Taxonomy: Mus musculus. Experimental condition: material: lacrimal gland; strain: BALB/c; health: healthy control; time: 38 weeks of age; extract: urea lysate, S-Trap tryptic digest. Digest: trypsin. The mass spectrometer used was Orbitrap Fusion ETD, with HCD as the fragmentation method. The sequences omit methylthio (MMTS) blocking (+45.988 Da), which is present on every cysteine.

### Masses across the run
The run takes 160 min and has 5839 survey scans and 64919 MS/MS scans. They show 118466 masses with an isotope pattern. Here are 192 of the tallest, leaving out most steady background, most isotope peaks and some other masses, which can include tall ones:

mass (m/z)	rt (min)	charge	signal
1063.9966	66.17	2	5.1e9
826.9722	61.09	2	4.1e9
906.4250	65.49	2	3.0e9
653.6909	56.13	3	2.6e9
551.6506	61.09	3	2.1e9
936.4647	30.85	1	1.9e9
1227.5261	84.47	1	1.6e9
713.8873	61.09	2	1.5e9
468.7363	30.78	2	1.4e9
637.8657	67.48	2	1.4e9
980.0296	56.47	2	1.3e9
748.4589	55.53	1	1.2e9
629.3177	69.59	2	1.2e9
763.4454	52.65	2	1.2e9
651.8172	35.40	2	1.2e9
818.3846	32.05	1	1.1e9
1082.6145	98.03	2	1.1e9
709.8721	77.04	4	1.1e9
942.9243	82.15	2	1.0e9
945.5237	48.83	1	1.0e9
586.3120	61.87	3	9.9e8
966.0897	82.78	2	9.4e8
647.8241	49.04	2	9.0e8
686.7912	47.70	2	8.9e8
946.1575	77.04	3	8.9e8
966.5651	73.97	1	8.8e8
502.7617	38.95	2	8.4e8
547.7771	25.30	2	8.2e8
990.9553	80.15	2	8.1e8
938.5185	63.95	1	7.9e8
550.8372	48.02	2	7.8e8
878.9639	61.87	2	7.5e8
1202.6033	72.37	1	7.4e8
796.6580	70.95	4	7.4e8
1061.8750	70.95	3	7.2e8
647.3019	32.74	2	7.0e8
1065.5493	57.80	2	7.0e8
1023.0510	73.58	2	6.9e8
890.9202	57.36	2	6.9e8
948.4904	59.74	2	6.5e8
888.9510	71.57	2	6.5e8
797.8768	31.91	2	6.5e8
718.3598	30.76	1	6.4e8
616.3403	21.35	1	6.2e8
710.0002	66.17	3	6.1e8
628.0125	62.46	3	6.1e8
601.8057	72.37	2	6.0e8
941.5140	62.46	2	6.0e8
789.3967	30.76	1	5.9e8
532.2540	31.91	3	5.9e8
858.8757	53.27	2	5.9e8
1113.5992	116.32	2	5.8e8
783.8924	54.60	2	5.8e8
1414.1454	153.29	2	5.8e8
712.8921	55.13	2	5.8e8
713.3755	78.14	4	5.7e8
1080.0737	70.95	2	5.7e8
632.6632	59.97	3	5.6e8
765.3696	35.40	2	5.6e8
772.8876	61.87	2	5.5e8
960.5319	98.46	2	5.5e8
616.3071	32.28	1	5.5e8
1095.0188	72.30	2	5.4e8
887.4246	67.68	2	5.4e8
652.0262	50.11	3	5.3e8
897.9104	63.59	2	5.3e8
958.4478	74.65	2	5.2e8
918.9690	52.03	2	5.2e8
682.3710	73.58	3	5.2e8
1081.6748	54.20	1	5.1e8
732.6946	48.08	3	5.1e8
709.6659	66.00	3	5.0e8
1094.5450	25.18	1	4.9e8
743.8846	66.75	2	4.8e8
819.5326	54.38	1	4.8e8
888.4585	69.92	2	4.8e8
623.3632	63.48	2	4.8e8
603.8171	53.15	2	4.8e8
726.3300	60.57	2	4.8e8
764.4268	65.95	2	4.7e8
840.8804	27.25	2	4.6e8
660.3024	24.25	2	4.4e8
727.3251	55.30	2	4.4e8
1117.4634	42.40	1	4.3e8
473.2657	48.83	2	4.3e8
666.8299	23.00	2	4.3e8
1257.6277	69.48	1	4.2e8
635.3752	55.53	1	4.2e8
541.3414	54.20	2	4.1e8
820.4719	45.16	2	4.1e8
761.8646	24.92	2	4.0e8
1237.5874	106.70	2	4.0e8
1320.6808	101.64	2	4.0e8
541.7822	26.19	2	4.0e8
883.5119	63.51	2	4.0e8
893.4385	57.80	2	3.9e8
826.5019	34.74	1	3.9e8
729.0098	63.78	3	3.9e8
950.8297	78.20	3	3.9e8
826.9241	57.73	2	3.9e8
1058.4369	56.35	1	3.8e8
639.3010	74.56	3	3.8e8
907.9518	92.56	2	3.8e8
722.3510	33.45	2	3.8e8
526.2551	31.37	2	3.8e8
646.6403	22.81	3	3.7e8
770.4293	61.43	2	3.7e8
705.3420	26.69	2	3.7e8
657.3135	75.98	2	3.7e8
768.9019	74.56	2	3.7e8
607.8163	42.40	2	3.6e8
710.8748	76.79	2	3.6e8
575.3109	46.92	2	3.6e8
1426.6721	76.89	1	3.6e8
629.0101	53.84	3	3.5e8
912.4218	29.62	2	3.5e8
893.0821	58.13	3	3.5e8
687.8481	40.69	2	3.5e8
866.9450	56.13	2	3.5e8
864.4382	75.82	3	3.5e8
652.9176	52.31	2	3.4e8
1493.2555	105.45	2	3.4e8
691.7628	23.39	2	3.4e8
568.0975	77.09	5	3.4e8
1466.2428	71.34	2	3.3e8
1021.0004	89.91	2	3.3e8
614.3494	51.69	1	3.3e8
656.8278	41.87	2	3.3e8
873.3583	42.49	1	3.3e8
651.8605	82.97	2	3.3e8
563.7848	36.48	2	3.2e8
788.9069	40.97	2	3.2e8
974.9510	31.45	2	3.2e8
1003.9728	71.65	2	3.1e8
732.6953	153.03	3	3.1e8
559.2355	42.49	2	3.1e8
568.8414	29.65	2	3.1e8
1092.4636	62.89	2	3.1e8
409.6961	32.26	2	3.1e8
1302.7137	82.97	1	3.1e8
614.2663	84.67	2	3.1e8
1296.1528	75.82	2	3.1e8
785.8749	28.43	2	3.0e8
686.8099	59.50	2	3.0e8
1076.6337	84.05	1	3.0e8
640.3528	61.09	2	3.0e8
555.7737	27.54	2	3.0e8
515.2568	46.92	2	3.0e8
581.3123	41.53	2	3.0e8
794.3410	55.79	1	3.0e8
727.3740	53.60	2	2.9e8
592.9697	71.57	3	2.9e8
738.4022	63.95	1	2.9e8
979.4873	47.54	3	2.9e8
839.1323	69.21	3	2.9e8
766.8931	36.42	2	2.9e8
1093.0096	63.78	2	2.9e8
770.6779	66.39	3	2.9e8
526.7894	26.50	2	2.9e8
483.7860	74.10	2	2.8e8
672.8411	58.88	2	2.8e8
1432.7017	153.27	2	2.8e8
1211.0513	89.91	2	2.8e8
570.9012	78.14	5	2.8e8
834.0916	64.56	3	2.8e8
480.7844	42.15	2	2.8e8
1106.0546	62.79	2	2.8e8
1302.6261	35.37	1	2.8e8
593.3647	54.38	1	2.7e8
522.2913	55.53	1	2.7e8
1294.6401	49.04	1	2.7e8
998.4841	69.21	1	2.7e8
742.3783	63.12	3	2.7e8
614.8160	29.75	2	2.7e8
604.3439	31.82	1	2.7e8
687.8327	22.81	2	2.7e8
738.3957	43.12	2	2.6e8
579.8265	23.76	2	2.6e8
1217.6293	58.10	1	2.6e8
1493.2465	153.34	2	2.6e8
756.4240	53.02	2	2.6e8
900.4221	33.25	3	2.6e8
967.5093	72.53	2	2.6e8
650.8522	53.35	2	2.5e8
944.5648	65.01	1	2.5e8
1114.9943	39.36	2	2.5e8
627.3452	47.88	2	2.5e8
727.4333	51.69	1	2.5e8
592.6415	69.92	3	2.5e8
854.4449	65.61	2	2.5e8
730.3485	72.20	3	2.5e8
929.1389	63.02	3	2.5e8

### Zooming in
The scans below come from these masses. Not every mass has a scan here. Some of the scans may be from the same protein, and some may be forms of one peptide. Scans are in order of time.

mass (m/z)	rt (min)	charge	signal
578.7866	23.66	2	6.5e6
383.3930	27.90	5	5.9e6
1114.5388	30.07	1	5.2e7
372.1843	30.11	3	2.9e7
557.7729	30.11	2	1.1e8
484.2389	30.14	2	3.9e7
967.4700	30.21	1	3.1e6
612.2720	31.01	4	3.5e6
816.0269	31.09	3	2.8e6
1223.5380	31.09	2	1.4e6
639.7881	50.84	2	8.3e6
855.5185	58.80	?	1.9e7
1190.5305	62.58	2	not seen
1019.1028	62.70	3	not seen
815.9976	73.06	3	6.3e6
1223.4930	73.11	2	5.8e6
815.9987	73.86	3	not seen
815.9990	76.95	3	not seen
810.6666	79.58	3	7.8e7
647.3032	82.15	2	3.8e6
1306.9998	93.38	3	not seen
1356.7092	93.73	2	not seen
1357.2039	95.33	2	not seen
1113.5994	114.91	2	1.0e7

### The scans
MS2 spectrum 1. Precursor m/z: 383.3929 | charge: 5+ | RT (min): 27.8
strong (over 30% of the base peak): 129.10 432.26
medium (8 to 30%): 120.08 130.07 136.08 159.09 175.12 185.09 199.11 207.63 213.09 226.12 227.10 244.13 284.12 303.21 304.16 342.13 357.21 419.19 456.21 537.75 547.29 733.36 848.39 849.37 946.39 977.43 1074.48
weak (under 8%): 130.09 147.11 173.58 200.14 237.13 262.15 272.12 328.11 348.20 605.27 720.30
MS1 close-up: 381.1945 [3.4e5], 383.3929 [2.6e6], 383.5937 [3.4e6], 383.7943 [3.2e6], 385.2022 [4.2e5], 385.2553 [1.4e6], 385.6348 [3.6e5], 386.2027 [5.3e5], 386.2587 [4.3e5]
Identified fragments: nothing assigned
Leading candidate: unassigned

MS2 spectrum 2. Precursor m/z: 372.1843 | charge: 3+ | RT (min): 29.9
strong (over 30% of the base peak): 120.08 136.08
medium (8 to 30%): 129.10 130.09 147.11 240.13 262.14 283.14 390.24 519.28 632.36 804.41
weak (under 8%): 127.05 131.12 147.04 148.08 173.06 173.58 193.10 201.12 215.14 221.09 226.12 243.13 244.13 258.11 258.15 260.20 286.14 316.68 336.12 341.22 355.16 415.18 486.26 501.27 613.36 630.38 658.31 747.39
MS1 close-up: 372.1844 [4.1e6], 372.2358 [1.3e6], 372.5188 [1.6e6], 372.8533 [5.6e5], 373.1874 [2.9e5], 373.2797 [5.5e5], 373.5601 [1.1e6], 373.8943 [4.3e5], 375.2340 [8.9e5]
Identified fragments: 147.11 [y1 +K], 262.14 [y2 +D], 390.24 [y3 +K], 519.28 [y4 +E], 632.36 [y5 +L], 316.68 [y5^2], 747.39 [y6 +D], 804.41 [y7 +G], 129.10 [y1-18], 130.09 [y1-17], 244.13 [y2-18], 501.27 [y4-18], 283.14 [a2], 173.06 [int GD], 193.10 [int YG-28], 215.14 [int LE-28], 221.09 [int YG], 240.13 [int EK-18], 243.13 [int LE], 258.15 [int EK], 286.14 [int GDL], 336.12 [int YGD], 415.18 [int GDLE], 486.26 [int DLEK], 120.08 [F immonium], 136.08 [Y immonium]
Leading candidate: FYGDLEKDK (confidence 0.99)
From: Calreticulin (Calr, P14211)

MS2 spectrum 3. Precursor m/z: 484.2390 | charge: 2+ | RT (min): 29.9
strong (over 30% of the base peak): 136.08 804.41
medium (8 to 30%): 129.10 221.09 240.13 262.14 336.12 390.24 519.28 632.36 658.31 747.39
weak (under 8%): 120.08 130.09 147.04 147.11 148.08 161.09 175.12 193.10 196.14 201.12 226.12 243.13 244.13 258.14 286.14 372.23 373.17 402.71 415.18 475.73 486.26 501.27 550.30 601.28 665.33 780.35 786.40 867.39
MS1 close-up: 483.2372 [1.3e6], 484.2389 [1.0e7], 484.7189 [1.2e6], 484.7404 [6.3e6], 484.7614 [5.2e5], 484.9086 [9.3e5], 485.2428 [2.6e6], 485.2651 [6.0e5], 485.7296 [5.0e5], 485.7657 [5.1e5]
Compared with scan 2, the neutral mass is about 147.07 Da lighter. The two peak together, so the shorter may have broken off the longer in the ion source. Recurring here: that scan's y1, y2, y3, y4, y5, y6 and y7.
Identified fragments: 147.11 [y1 +K], 262.14 [y2 +D], 390.24 [y3 +K], 519.28 [y4 +E], 632.36 [y5 +L], 747.39 [y6 +D], 804.41 [y7 +G], 402.71 [y7^2], 221.09 [b2 +YG], 336.12 [b3 +D], 129.10 [y1-18], 130.09 [y1-17], 244.13 [y2-18], 372.23 [y3-18], 501.27 [y4-18], 786.40 [y7-18], 193.10 [a2], 475.73 [precursor-17^2], 240.13 [int EK-18], 243.13 [int LE], 258.14 [int EK], 286.14 [int GDL], 373.17 [int EKD], 415.18 [int GDLE], 486.26 [int DLEK], 136.08 [Y immonium]
Leading candidate: YGDLEKDK (confidence 0.99)
From: Calreticulin (Calr, P14211)

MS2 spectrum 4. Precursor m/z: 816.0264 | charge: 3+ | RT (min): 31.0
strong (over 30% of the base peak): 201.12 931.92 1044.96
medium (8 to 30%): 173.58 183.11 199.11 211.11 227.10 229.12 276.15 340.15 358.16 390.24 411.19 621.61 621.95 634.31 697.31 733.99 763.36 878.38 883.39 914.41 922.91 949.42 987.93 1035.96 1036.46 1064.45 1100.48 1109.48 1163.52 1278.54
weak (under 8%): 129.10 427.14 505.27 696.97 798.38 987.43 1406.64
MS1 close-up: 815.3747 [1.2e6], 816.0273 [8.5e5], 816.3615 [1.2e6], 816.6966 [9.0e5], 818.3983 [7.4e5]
Identified fragments: 390.24 [y3 +SRK], 505.27 [y4 +D], 634.31 [y5 +E], 763.36 [y6 +E], 878.38 [y7 +D], 949.42 [y8 +A], 1064.45 [y9 +D], 1163.52 [y10 +V], 1278.54 [y11 +D], 1406.64 [y12 +K], 883.39 [y15^2 +TEE], 931.92 [y16^2 +P], 1044.96 [y18^2 +PE], 696.97 [y18^3], 1109.48 [y19^2 +E], 229.12 [b2 +EV], 358.16 [b3 +E], 129.10 [y1-18], 922.91 [y16-18^2], 987.43 [y17-18^2], 1035.96 [y18-18^2], 1036.46 [y18-17^2], 1100.48 [y19-18^2], 211.11 [b2-18], 340.15 [b3-18], 201.12 [a2], 199.11 [int PT], 227.10 [int EP], 697.31 [y18^3+i], 987.93 [y17-18^2+i]
Leading candidate: EVEPEPTEEKDVDADEEDSRK (confidence 0.99)
From: Eukaryotic translation initiation factor 2 subunit 2 (Eif2s2, Q99L45)

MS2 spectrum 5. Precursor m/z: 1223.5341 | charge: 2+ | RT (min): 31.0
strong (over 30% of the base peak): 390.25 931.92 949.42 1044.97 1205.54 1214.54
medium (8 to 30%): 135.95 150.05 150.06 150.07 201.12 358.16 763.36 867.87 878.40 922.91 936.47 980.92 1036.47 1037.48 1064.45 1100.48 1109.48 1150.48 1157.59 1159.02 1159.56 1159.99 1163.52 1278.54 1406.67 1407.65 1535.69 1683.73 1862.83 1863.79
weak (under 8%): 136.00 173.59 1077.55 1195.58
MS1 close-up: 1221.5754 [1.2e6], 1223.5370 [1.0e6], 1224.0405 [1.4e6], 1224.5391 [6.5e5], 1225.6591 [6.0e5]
Same neutral mass as scan 4, in a different charge state and at about the same time. The peaks in common include scan 4's y7, y8, y9, y10, y11, y16^2, y18^2 and y19^2.
Identified fragments: 390.25 [y3 +SRK], 763.36 [y6 +EED], 878.40 [y7 +D], 949.42 [y8 +A], 1064.45 [y9 +D], 1163.52 [y10 +V], 1278.54 [y11 +D], 1535.69 [y13 +EK], 1862.83 [y16 +PTE], 931.92 [y16^2], 1044.97 [y18^2 +PE], 1109.48 [y19^2 +E], 1159.02 [y20^2 +V], 358.16 [b3 +EVE], 1683.73 [b15], 1150.48 [b20^2], 922.91 [y16-18^2], 1100.48 [y19-18^2], 201.12 [a2], 1214.54 [precursor-18^2]
Leading candidate: EVEPEPTEEKDVDADEEDSRK (confidence 0.99)
From: Eukaryotic translation initiation factor 2 subunit 2 (Eif2s2, Q99L45)

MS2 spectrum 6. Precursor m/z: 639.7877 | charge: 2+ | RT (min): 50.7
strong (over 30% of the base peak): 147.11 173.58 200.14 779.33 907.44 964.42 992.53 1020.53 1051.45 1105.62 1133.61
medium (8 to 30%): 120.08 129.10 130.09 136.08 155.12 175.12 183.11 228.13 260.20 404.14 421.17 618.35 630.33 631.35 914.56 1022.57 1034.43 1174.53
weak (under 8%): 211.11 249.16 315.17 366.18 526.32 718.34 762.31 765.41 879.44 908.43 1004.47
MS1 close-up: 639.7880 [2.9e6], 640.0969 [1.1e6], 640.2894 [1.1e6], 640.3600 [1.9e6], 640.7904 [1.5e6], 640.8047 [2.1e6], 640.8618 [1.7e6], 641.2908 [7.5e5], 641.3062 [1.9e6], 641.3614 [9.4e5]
Identified fragments: 175.12 [y1 +R], 421.17 [y3 +PC], 779.33 [y6 +PNF], 964.42 [y8 +GQ], 1051.45 [y9 +S], 228.13 [b2 +NL], 315.17 [b3 +S], 404.14 [y3-17], 762.31 [y6-17], 1034.43 [y9-17], 211.11 [b2-17], 200.14 [a2], 120.08 [F immonium]
Leading candidate: NLSGQPNFPCR (confidence 0.99)
From: Transmembrane 9 superfamily member 3 (Tm9sf3, Q9ET30)
Likely interfering peptide: RTPFGAYGGLLK (2+), giving 147.11 [y1], 260.20 [y2], 630.33 [b6], 907.44 [b9], 1020.53 [b10], 1022.57 [y10], 1133.61 [b11]

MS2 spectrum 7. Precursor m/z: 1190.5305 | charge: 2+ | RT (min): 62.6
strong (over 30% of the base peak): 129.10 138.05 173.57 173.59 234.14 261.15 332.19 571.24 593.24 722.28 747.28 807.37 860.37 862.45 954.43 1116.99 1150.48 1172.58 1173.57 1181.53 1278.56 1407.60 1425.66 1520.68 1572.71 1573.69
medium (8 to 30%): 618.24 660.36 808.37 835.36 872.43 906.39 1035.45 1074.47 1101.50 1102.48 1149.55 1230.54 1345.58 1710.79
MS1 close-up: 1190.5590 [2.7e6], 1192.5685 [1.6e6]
Identified fragments: 234.14 [y2 +SK], 593.24 [y5 +DED], 722.28 [y6 +E], 835.36 [y7 +L], 906.39 [y8 +A], 1035.45 [y9 +E], 1278.56 [y11 +KD], 1407.60 [y12 +E], 1520.68 [y13 +L], 1116.99 [y19^2], 618.24 [b5], 747.28 [b6 +E], 860.37 [b7 +I], 1102.48 [b9 +LE], 129.10 [y1-18]
Leading candidate: FPEEDEILEKDEALEDEDSK (confidence 0.99)
From: Eukaryotic translation initiation factor 2 subunit 2 (Eif2s2, Q99L45)

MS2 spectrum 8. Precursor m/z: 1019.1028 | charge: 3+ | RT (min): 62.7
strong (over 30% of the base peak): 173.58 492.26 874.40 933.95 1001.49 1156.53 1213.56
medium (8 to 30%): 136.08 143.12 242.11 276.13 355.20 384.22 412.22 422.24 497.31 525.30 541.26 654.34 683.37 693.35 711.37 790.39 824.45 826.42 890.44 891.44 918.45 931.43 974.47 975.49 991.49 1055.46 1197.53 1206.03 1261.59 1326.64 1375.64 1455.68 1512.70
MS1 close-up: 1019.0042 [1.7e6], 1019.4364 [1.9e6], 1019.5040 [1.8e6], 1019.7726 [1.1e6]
Identified fragments: 384.22 [b4], 790.39 [b17^2], 890.44 [b19^2 +AE], 1206.03 [b24^2], 693.35 [b7-17], 1197.53 [b24-17^2], 136.08 [Y immonium]
Leading candidate: KSPATPQAKPDGAAGMAAEEEEDEYSGGLC (confidence 0.60)
From: Gamma-soluble NSF attachment protein (Napg, Q9CWZ7), if the peptide is right

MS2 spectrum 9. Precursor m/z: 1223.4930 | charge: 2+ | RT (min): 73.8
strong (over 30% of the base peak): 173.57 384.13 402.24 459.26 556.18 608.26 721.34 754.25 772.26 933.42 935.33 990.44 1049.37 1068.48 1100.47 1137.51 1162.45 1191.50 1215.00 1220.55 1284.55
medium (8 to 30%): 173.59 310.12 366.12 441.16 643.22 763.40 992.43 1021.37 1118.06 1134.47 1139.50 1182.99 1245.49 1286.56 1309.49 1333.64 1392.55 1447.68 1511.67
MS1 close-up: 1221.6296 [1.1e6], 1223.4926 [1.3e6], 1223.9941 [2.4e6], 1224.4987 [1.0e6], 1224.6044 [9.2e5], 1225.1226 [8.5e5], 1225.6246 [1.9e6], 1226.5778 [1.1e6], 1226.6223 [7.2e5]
Identified fragments: 402.24 [y4], 459.26 [y5 +G], 608.26 [y6 +C], 721.34 [y7 +I], 933.42 [y9 +PD], 990.44 [y10 +G], 1137.51 [y11 +F], 1284.55 [y12 +M(+15.99)], 1511.67 [y14 +NI], 1100.47 [y20^2], 384.13 [b3 +DMH], 441.16 [b4 +G], 556.18 [b5 +D], 643.22 [b6 +S], 772.26 [b7 +E], 935.33 [b8 +Y], 1049.37 [b9 +N], 1162.45 [b10 +I], 1309.49 [b11 +M(+15.99)], 1220.55 [y12-64], 1447.68 [y14-64], 366.12 [b3-18], 754.25 [b7-18], 1245.49 [b11-64], 1392.55 [b12-64], 1021.37 [a9], 1191.50 [precursor-64^2], 310.12 [int HGD]
Leading candidate: DMHGDSEYNIM(+15.99)FGPDICGPGTK (confidence 0.99)
From: Calreticulin (Calr, P14211)

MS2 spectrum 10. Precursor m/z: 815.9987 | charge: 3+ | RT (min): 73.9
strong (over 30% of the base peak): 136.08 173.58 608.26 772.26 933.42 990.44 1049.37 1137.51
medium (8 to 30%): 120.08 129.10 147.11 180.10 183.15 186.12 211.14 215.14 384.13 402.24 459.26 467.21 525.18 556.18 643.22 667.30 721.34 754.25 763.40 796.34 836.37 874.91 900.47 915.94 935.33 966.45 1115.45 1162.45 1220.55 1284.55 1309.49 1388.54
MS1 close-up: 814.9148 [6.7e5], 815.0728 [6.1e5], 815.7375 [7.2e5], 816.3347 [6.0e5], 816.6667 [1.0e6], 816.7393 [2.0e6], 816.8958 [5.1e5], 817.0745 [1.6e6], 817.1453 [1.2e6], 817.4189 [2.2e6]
Same neutral mass as scan 9, in a different charge state and at about the same time. Recurring here: scan 9's y4, y5, y6, y7, y9, y10, y11 and y12.
Identified fragments: 147.11 [y1 +K], 402.24 [y4 +PGT], 459.26 [y5 +G], 608.26 [y6 +C], 721.34 [y7 +I], 836.37 [y8 +D], 933.42 [y9 +P], 467.21 [y9^2], 990.44 [y10 +G], 1137.51 [y11 +F], 1284.55 [y12 +M(+15.99)], 384.13 [b3 +DMH], 556.18 [b5 +GD], 643.22 [b6 +S], 772.26 [b7 +E], 935.33 [b8 +Y], 1049.37 [b9 +N], 525.18 [b9^2], 1162.45 [b10 +I], 1309.49 [b11 +M(+15.99)], 129.10 [y1-18], 1220.55 [y12-64], 754.25 [b7-18], 120.08 [F immonium], 136.08 [Y immonium]
Leading candidate: DMHGDSEYNIM(+15.99)FGPDICGPGTK (confidence 0.99)
From: Calreticulin (Calr, P14211)

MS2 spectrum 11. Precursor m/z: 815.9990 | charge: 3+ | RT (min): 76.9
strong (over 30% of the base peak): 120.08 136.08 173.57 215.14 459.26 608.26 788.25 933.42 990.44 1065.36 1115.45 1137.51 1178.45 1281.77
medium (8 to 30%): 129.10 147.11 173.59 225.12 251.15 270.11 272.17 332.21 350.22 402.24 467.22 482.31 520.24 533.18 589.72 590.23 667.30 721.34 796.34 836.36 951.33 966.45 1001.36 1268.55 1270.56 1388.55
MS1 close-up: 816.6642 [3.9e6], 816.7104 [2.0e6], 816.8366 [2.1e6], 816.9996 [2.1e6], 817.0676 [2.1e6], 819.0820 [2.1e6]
Same precursor as scan 10, but 3 min later. A modification may sit on another residue here, which would move the fragments between the two sites. The peaks in common include that scan's y5, y6, y7, y8, y9, y9^2, y10 and y11.
Identified fragments: 147.11 [y1 +K], 402.24 [y4 +PGT], 459.26 [y5 +G], 608.26 [y6 +C], 721.34 [y7 +I], 836.36 [y8 +D], 933.42 [y9 +P], 467.22 [y9^2], 990.44 [y10 +G], 1137.51 [y11 +F], 1268.55 [y12 +M], 788.25 [b7], 951.33 [b8 +Y], 1065.36 [b9 +N], 533.18 [b9^2], 1178.45 [b10 +I], 589.72 [b10^2], 129.10 [y1-18], 1001.36 [b9-64], 270.11 [int GPD], 520.24 [int EYNI], 120.08 [F immonium], 136.08 [Y immonium]
Leading candidate: DM(+15.99)HGDSEYNIMFGPDICGPGTK (confidence 0.99)
From: Calreticulin (Calr, P14211)

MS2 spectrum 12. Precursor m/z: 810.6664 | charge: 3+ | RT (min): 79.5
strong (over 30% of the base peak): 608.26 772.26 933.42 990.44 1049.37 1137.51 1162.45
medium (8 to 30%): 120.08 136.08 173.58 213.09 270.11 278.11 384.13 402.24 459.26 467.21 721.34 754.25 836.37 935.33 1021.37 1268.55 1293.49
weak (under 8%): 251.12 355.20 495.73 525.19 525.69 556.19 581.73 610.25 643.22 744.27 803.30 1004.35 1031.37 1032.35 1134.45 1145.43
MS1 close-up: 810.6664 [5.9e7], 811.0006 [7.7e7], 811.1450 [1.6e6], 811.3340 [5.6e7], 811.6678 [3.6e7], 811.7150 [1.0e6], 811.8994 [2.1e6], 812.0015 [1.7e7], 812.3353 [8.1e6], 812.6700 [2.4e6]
Relative to scan 9, the neutral mass is about 15.99 Da lighter. Recurring here: that scan's b10, y4, y5, y6, y7, y9, y10 and y11. Moved by the same mass: that scan's b11 to 1293.49, y12 to 1268.55.
Identified fragments: 402.24 [y4], 459.26 [y5 +G], 608.26 [y6 +C], 721.34 [y7 +I], 836.37 [y8 +D], 933.42 [y9 +P], 467.21 [y9^2], 990.44 [y10 +G], 495.73 [y10^2], 1137.51 [y11 +F], 1268.55 [y12 +M], 384.13 [b3 +DMH], 556.19 [b5 +GD], 643.22 [b6 +S], 772.26 [b7 +E], 935.33 [b8 +Y], 1049.37 [b9 +N], 525.19 [b9^2], 1162.45 [b10 +I], 581.73 [b10^2], 1293.49 [b11 +M], 754.25 [b7-18], 1032.35 [b9-17], 1145.43 [b10-17], 744.27 [a7], 1021.37 [a9], 1134.45 [a10], 213.09 [int PD], 270.11 [int GPD], 278.11 [int YN], 120.08 [F immonium], 136.08 [Y immonium], 525.69 [b9^2+i]
Leading candidate: DMHGDSEYNIMFGPDICGPGTK (confidence 0.99)
From: Calreticulin (Calr, P14211)

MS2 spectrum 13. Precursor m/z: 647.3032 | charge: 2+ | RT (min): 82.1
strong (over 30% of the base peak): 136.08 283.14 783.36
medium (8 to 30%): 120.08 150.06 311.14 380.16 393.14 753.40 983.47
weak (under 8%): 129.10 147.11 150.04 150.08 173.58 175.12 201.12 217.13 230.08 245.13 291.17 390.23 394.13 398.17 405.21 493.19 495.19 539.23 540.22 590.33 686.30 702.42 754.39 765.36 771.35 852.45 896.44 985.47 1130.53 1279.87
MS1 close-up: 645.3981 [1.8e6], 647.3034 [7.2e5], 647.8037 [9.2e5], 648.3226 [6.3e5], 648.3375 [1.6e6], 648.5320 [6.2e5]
Identified fragments: 147.11 [y1 +K], 291.17 [y3 +GS], 390.23 [y4 +V], 539.23 [y5 +C], 686.30 [y6 +F], 783.36 [y7 +P], 896.44 [y8 +L], 983.47 [y9 +S], 1130.53 [y10 +F], 311.14 [b2 +YF], 398.17 [b3 +S], 129.10 [y1-18], 380.16 [b3-18], 283.14 [a2], 201.12 [int SL], 217.13 [int PF-28], 245.13 [int PF], 394.13 [int PFC], 493.19 [int PFCV], 120.08 [F immonium], 136.08 [Y immonium]
Leading candidate: YFSLPFCVGSK (confidence 0.99)
From: Transmembrane 9 superfamily member 3 (Tm9sf3, Q9ET30)

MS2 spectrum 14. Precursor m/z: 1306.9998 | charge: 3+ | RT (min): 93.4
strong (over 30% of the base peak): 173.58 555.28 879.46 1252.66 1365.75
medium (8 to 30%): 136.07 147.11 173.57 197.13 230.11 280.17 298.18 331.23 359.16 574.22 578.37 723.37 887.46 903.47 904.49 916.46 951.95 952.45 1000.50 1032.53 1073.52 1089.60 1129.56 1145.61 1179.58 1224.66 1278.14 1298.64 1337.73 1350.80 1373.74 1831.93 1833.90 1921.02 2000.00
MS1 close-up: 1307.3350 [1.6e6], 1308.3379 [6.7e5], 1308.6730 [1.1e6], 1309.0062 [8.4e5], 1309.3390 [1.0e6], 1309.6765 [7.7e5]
Identified fragments: 147.11 [y1 +K], 331.23 [y3 +LA], 903.47 [y8], 1032.53 [y9 +E], 1145.61 [y10 +L], 1373.74 [y12 +DL], 916.46 [y16^2], 2000.00 [y18 +PA], 1000.50 [y18^2], 1179.58 [y21^2 +TQE], 578.37 [b5], 879.46 [b8 +N(+0.98)GE], 1089.60 [b10 +PL], 1252.66 [b11 +Y], 1365.75 [b12 +I], 197.13 [b2-18], 230.11 [int TQ], 280.17 [int PVT-18], 298.18 [int PVT], 359.16 [int TQE], 555.28 [int PVTQE], 574.22 [int PMTED], 136.07 [Y immonium]
Leading candidate: LTLLHN(+0.98)GEPLYIPVTQEPAPMTEDLLEEQSEVLAK (confidence 0.85)
From: Rab3 GTPase-activating protein catalytic subunit (Rab3gap1, Q80UJ7)

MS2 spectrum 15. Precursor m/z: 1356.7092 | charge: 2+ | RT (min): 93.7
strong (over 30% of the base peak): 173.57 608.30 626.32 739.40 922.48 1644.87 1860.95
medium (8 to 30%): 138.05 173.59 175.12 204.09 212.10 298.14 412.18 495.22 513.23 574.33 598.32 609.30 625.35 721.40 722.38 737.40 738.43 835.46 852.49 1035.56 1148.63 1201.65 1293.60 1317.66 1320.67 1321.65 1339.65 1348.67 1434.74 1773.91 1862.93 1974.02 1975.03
Identified fragments: 175.12 [y1 +R], 574.33 [y5], 737.40 [y6 +Y], 922.48 [y8 +GQ], 1035.56 [y9 +L], 1148.63 [y10 +L], 1434.74 [y13 +NGD], 1644.87 [y15 +PL], 1773.91 [y16 +E], 1860.95 [y17 +S], 1974.02 [y18 +L], 212.10 [b2 +NP], 412.18 [b4 +AE], 513.23 [b5 +T], 626.32 [b6 +L], 739.40 [b7 +L], 852.49 [b8 +L], 495.22 [b5-18], 608.30 [b6-18], 609.30 [b6-17], 721.40 [b7-18], 722.38 [b7-17], 835.46 [b8-17], 598.32 [a6], 298.14 [int PAE], 625.35 [int PAETLL], 1975.03 [y18+i]
Leading candidate: NPAETLLLSEPLNGDLLGQYSQLAR (confidence 0.99)
From: Deaminated glutathione amidase (Nit1, Q8VDK1)

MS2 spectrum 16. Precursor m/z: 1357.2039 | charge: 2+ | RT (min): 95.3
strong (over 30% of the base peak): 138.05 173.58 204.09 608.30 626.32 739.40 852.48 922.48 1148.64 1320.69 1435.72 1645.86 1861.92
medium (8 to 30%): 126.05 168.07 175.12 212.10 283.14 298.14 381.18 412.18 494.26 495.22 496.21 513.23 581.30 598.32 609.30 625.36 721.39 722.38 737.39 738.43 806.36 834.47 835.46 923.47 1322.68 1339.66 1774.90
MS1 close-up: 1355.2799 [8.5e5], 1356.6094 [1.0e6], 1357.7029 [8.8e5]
Relative to scan 15, the neutral mass is about 0.99 Da heavier. Recurring here: that scan's b5, b6, b7, b8, y1, y6, y8 and y10. Shifted by that mass: that scan's y13 to 1435.72, y15 to 1645.86, y16 to 1774.90, y17 to 1861.92.
Identified fragments: 175.12 [y1 +R], 737.39 [y6], 922.48 [y8 +GQ], 1148.64 [y10 +LL], 1320.69 [y12 +GD], 1435.72 [y13 +N(+0.98)], 1645.86 [y15 +PL], 1774.90 [y16 +E], 1861.92 [y17 +S], 212.10 [b2 +NP], 283.14 [b3 +A], 412.18 [b4 +E], 513.23 [b5 +T], 626.32 [b6 +L], 739.40 [b7 +L], 852.48 [b8 +L], 495.22 [b5-18], 496.21 [b5-17], 608.30 [b6-18], 721.39 [b7-18], 722.38 [b7-17], 834.47 [b8-18], 835.46 [b8-17], 598.32 [a6], 298.14 [int PAE], 625.36 [int PAETLL]
Leading candidate: NPAETLLLSEPLN(+0.98)GDLLGQYSQLAR (confidence 0.99)
From: Deaminated glutathione amidase (Nit1, Q8VDK1)

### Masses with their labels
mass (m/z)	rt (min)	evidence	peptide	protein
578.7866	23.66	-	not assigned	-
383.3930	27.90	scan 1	not assigned	-
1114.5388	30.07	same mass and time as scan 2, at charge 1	FYGDLEKDK	Calr
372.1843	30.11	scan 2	FYGDLEKDK	Calr
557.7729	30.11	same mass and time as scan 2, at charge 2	FYGDLEKDK	Calr
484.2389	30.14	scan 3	YGDLEKDK	Calr
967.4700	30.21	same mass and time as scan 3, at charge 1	YGDLEKDK	Calr
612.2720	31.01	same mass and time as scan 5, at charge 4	EVEPEPTEEKDVDADEEDSRK	Eif2s2
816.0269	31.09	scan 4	EVEPEPTEEKDVDADEEDSRK	Eif2s2
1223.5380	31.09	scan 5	EVEPEPTEEKDVDADEEDSRK	Eif2s2
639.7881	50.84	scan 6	NLSGQPNFPCR	Tm9sf3
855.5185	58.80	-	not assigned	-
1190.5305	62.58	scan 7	FPEEDEILEKDEALEDEDSK	Eif2s2
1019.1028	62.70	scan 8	KSPATPQAKPDGAAGMAAEEEEDEYSGGLC (uncertain)	Napg, if the peptide is right
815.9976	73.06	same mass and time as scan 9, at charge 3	DMHGDSEYNIM(+15.99)FGPDICGPGTK	Calr
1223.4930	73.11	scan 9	DMHGDSEYNIM(+15.99)FGPDICGPGTK	Calr
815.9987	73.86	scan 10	DMHGDSEYNIM(+15.99)FGPDICGPGTK	Calr
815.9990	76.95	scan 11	DM(+15.99)HGDSEYNIMFGPDICGPGTK	Calr
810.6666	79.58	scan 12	DMHGDSEYNIMFGPDICGPGTK	Calr
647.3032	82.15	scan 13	YFSLPFCVGSK	Tm9sf3
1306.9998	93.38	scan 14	LTLLHN(+0.98)GEPLYIPVTQEPAPMTEDLLEEQSEVLAK	Rab3gap1
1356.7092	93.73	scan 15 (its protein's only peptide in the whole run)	NPAETLLLSEPLNGDLLGQYSQLAR	Nit1 (rests on one peptide)
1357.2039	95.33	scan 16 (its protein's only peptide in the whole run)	NPAETLLLSEPLN(+0.98)GDLLGQYSQLAR	Nit1 (rests on one peptide)
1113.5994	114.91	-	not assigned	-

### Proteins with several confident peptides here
- Scans 2, 3, 9, 10, 11 and 12: 3 peptides of Calreticulin (Calr, P14211). These scans cover residues 56-64 and 121-142 of its 416 residues.
- Scans 4, 5 and 7: 2 peptides of Eukaryotic translation initiation factor 2 subunit 2 (Eif2s2, Q99L45). These scans cover residues 43-63 and 133-152 of its 331 residues.
- Scans 6 and 13: 2 peptides of Transmembrane 9 superfamily member 3 (Tm9sf3, Q9ET30). These scans cover residues 58-68 and 417-427 of its 587 residues.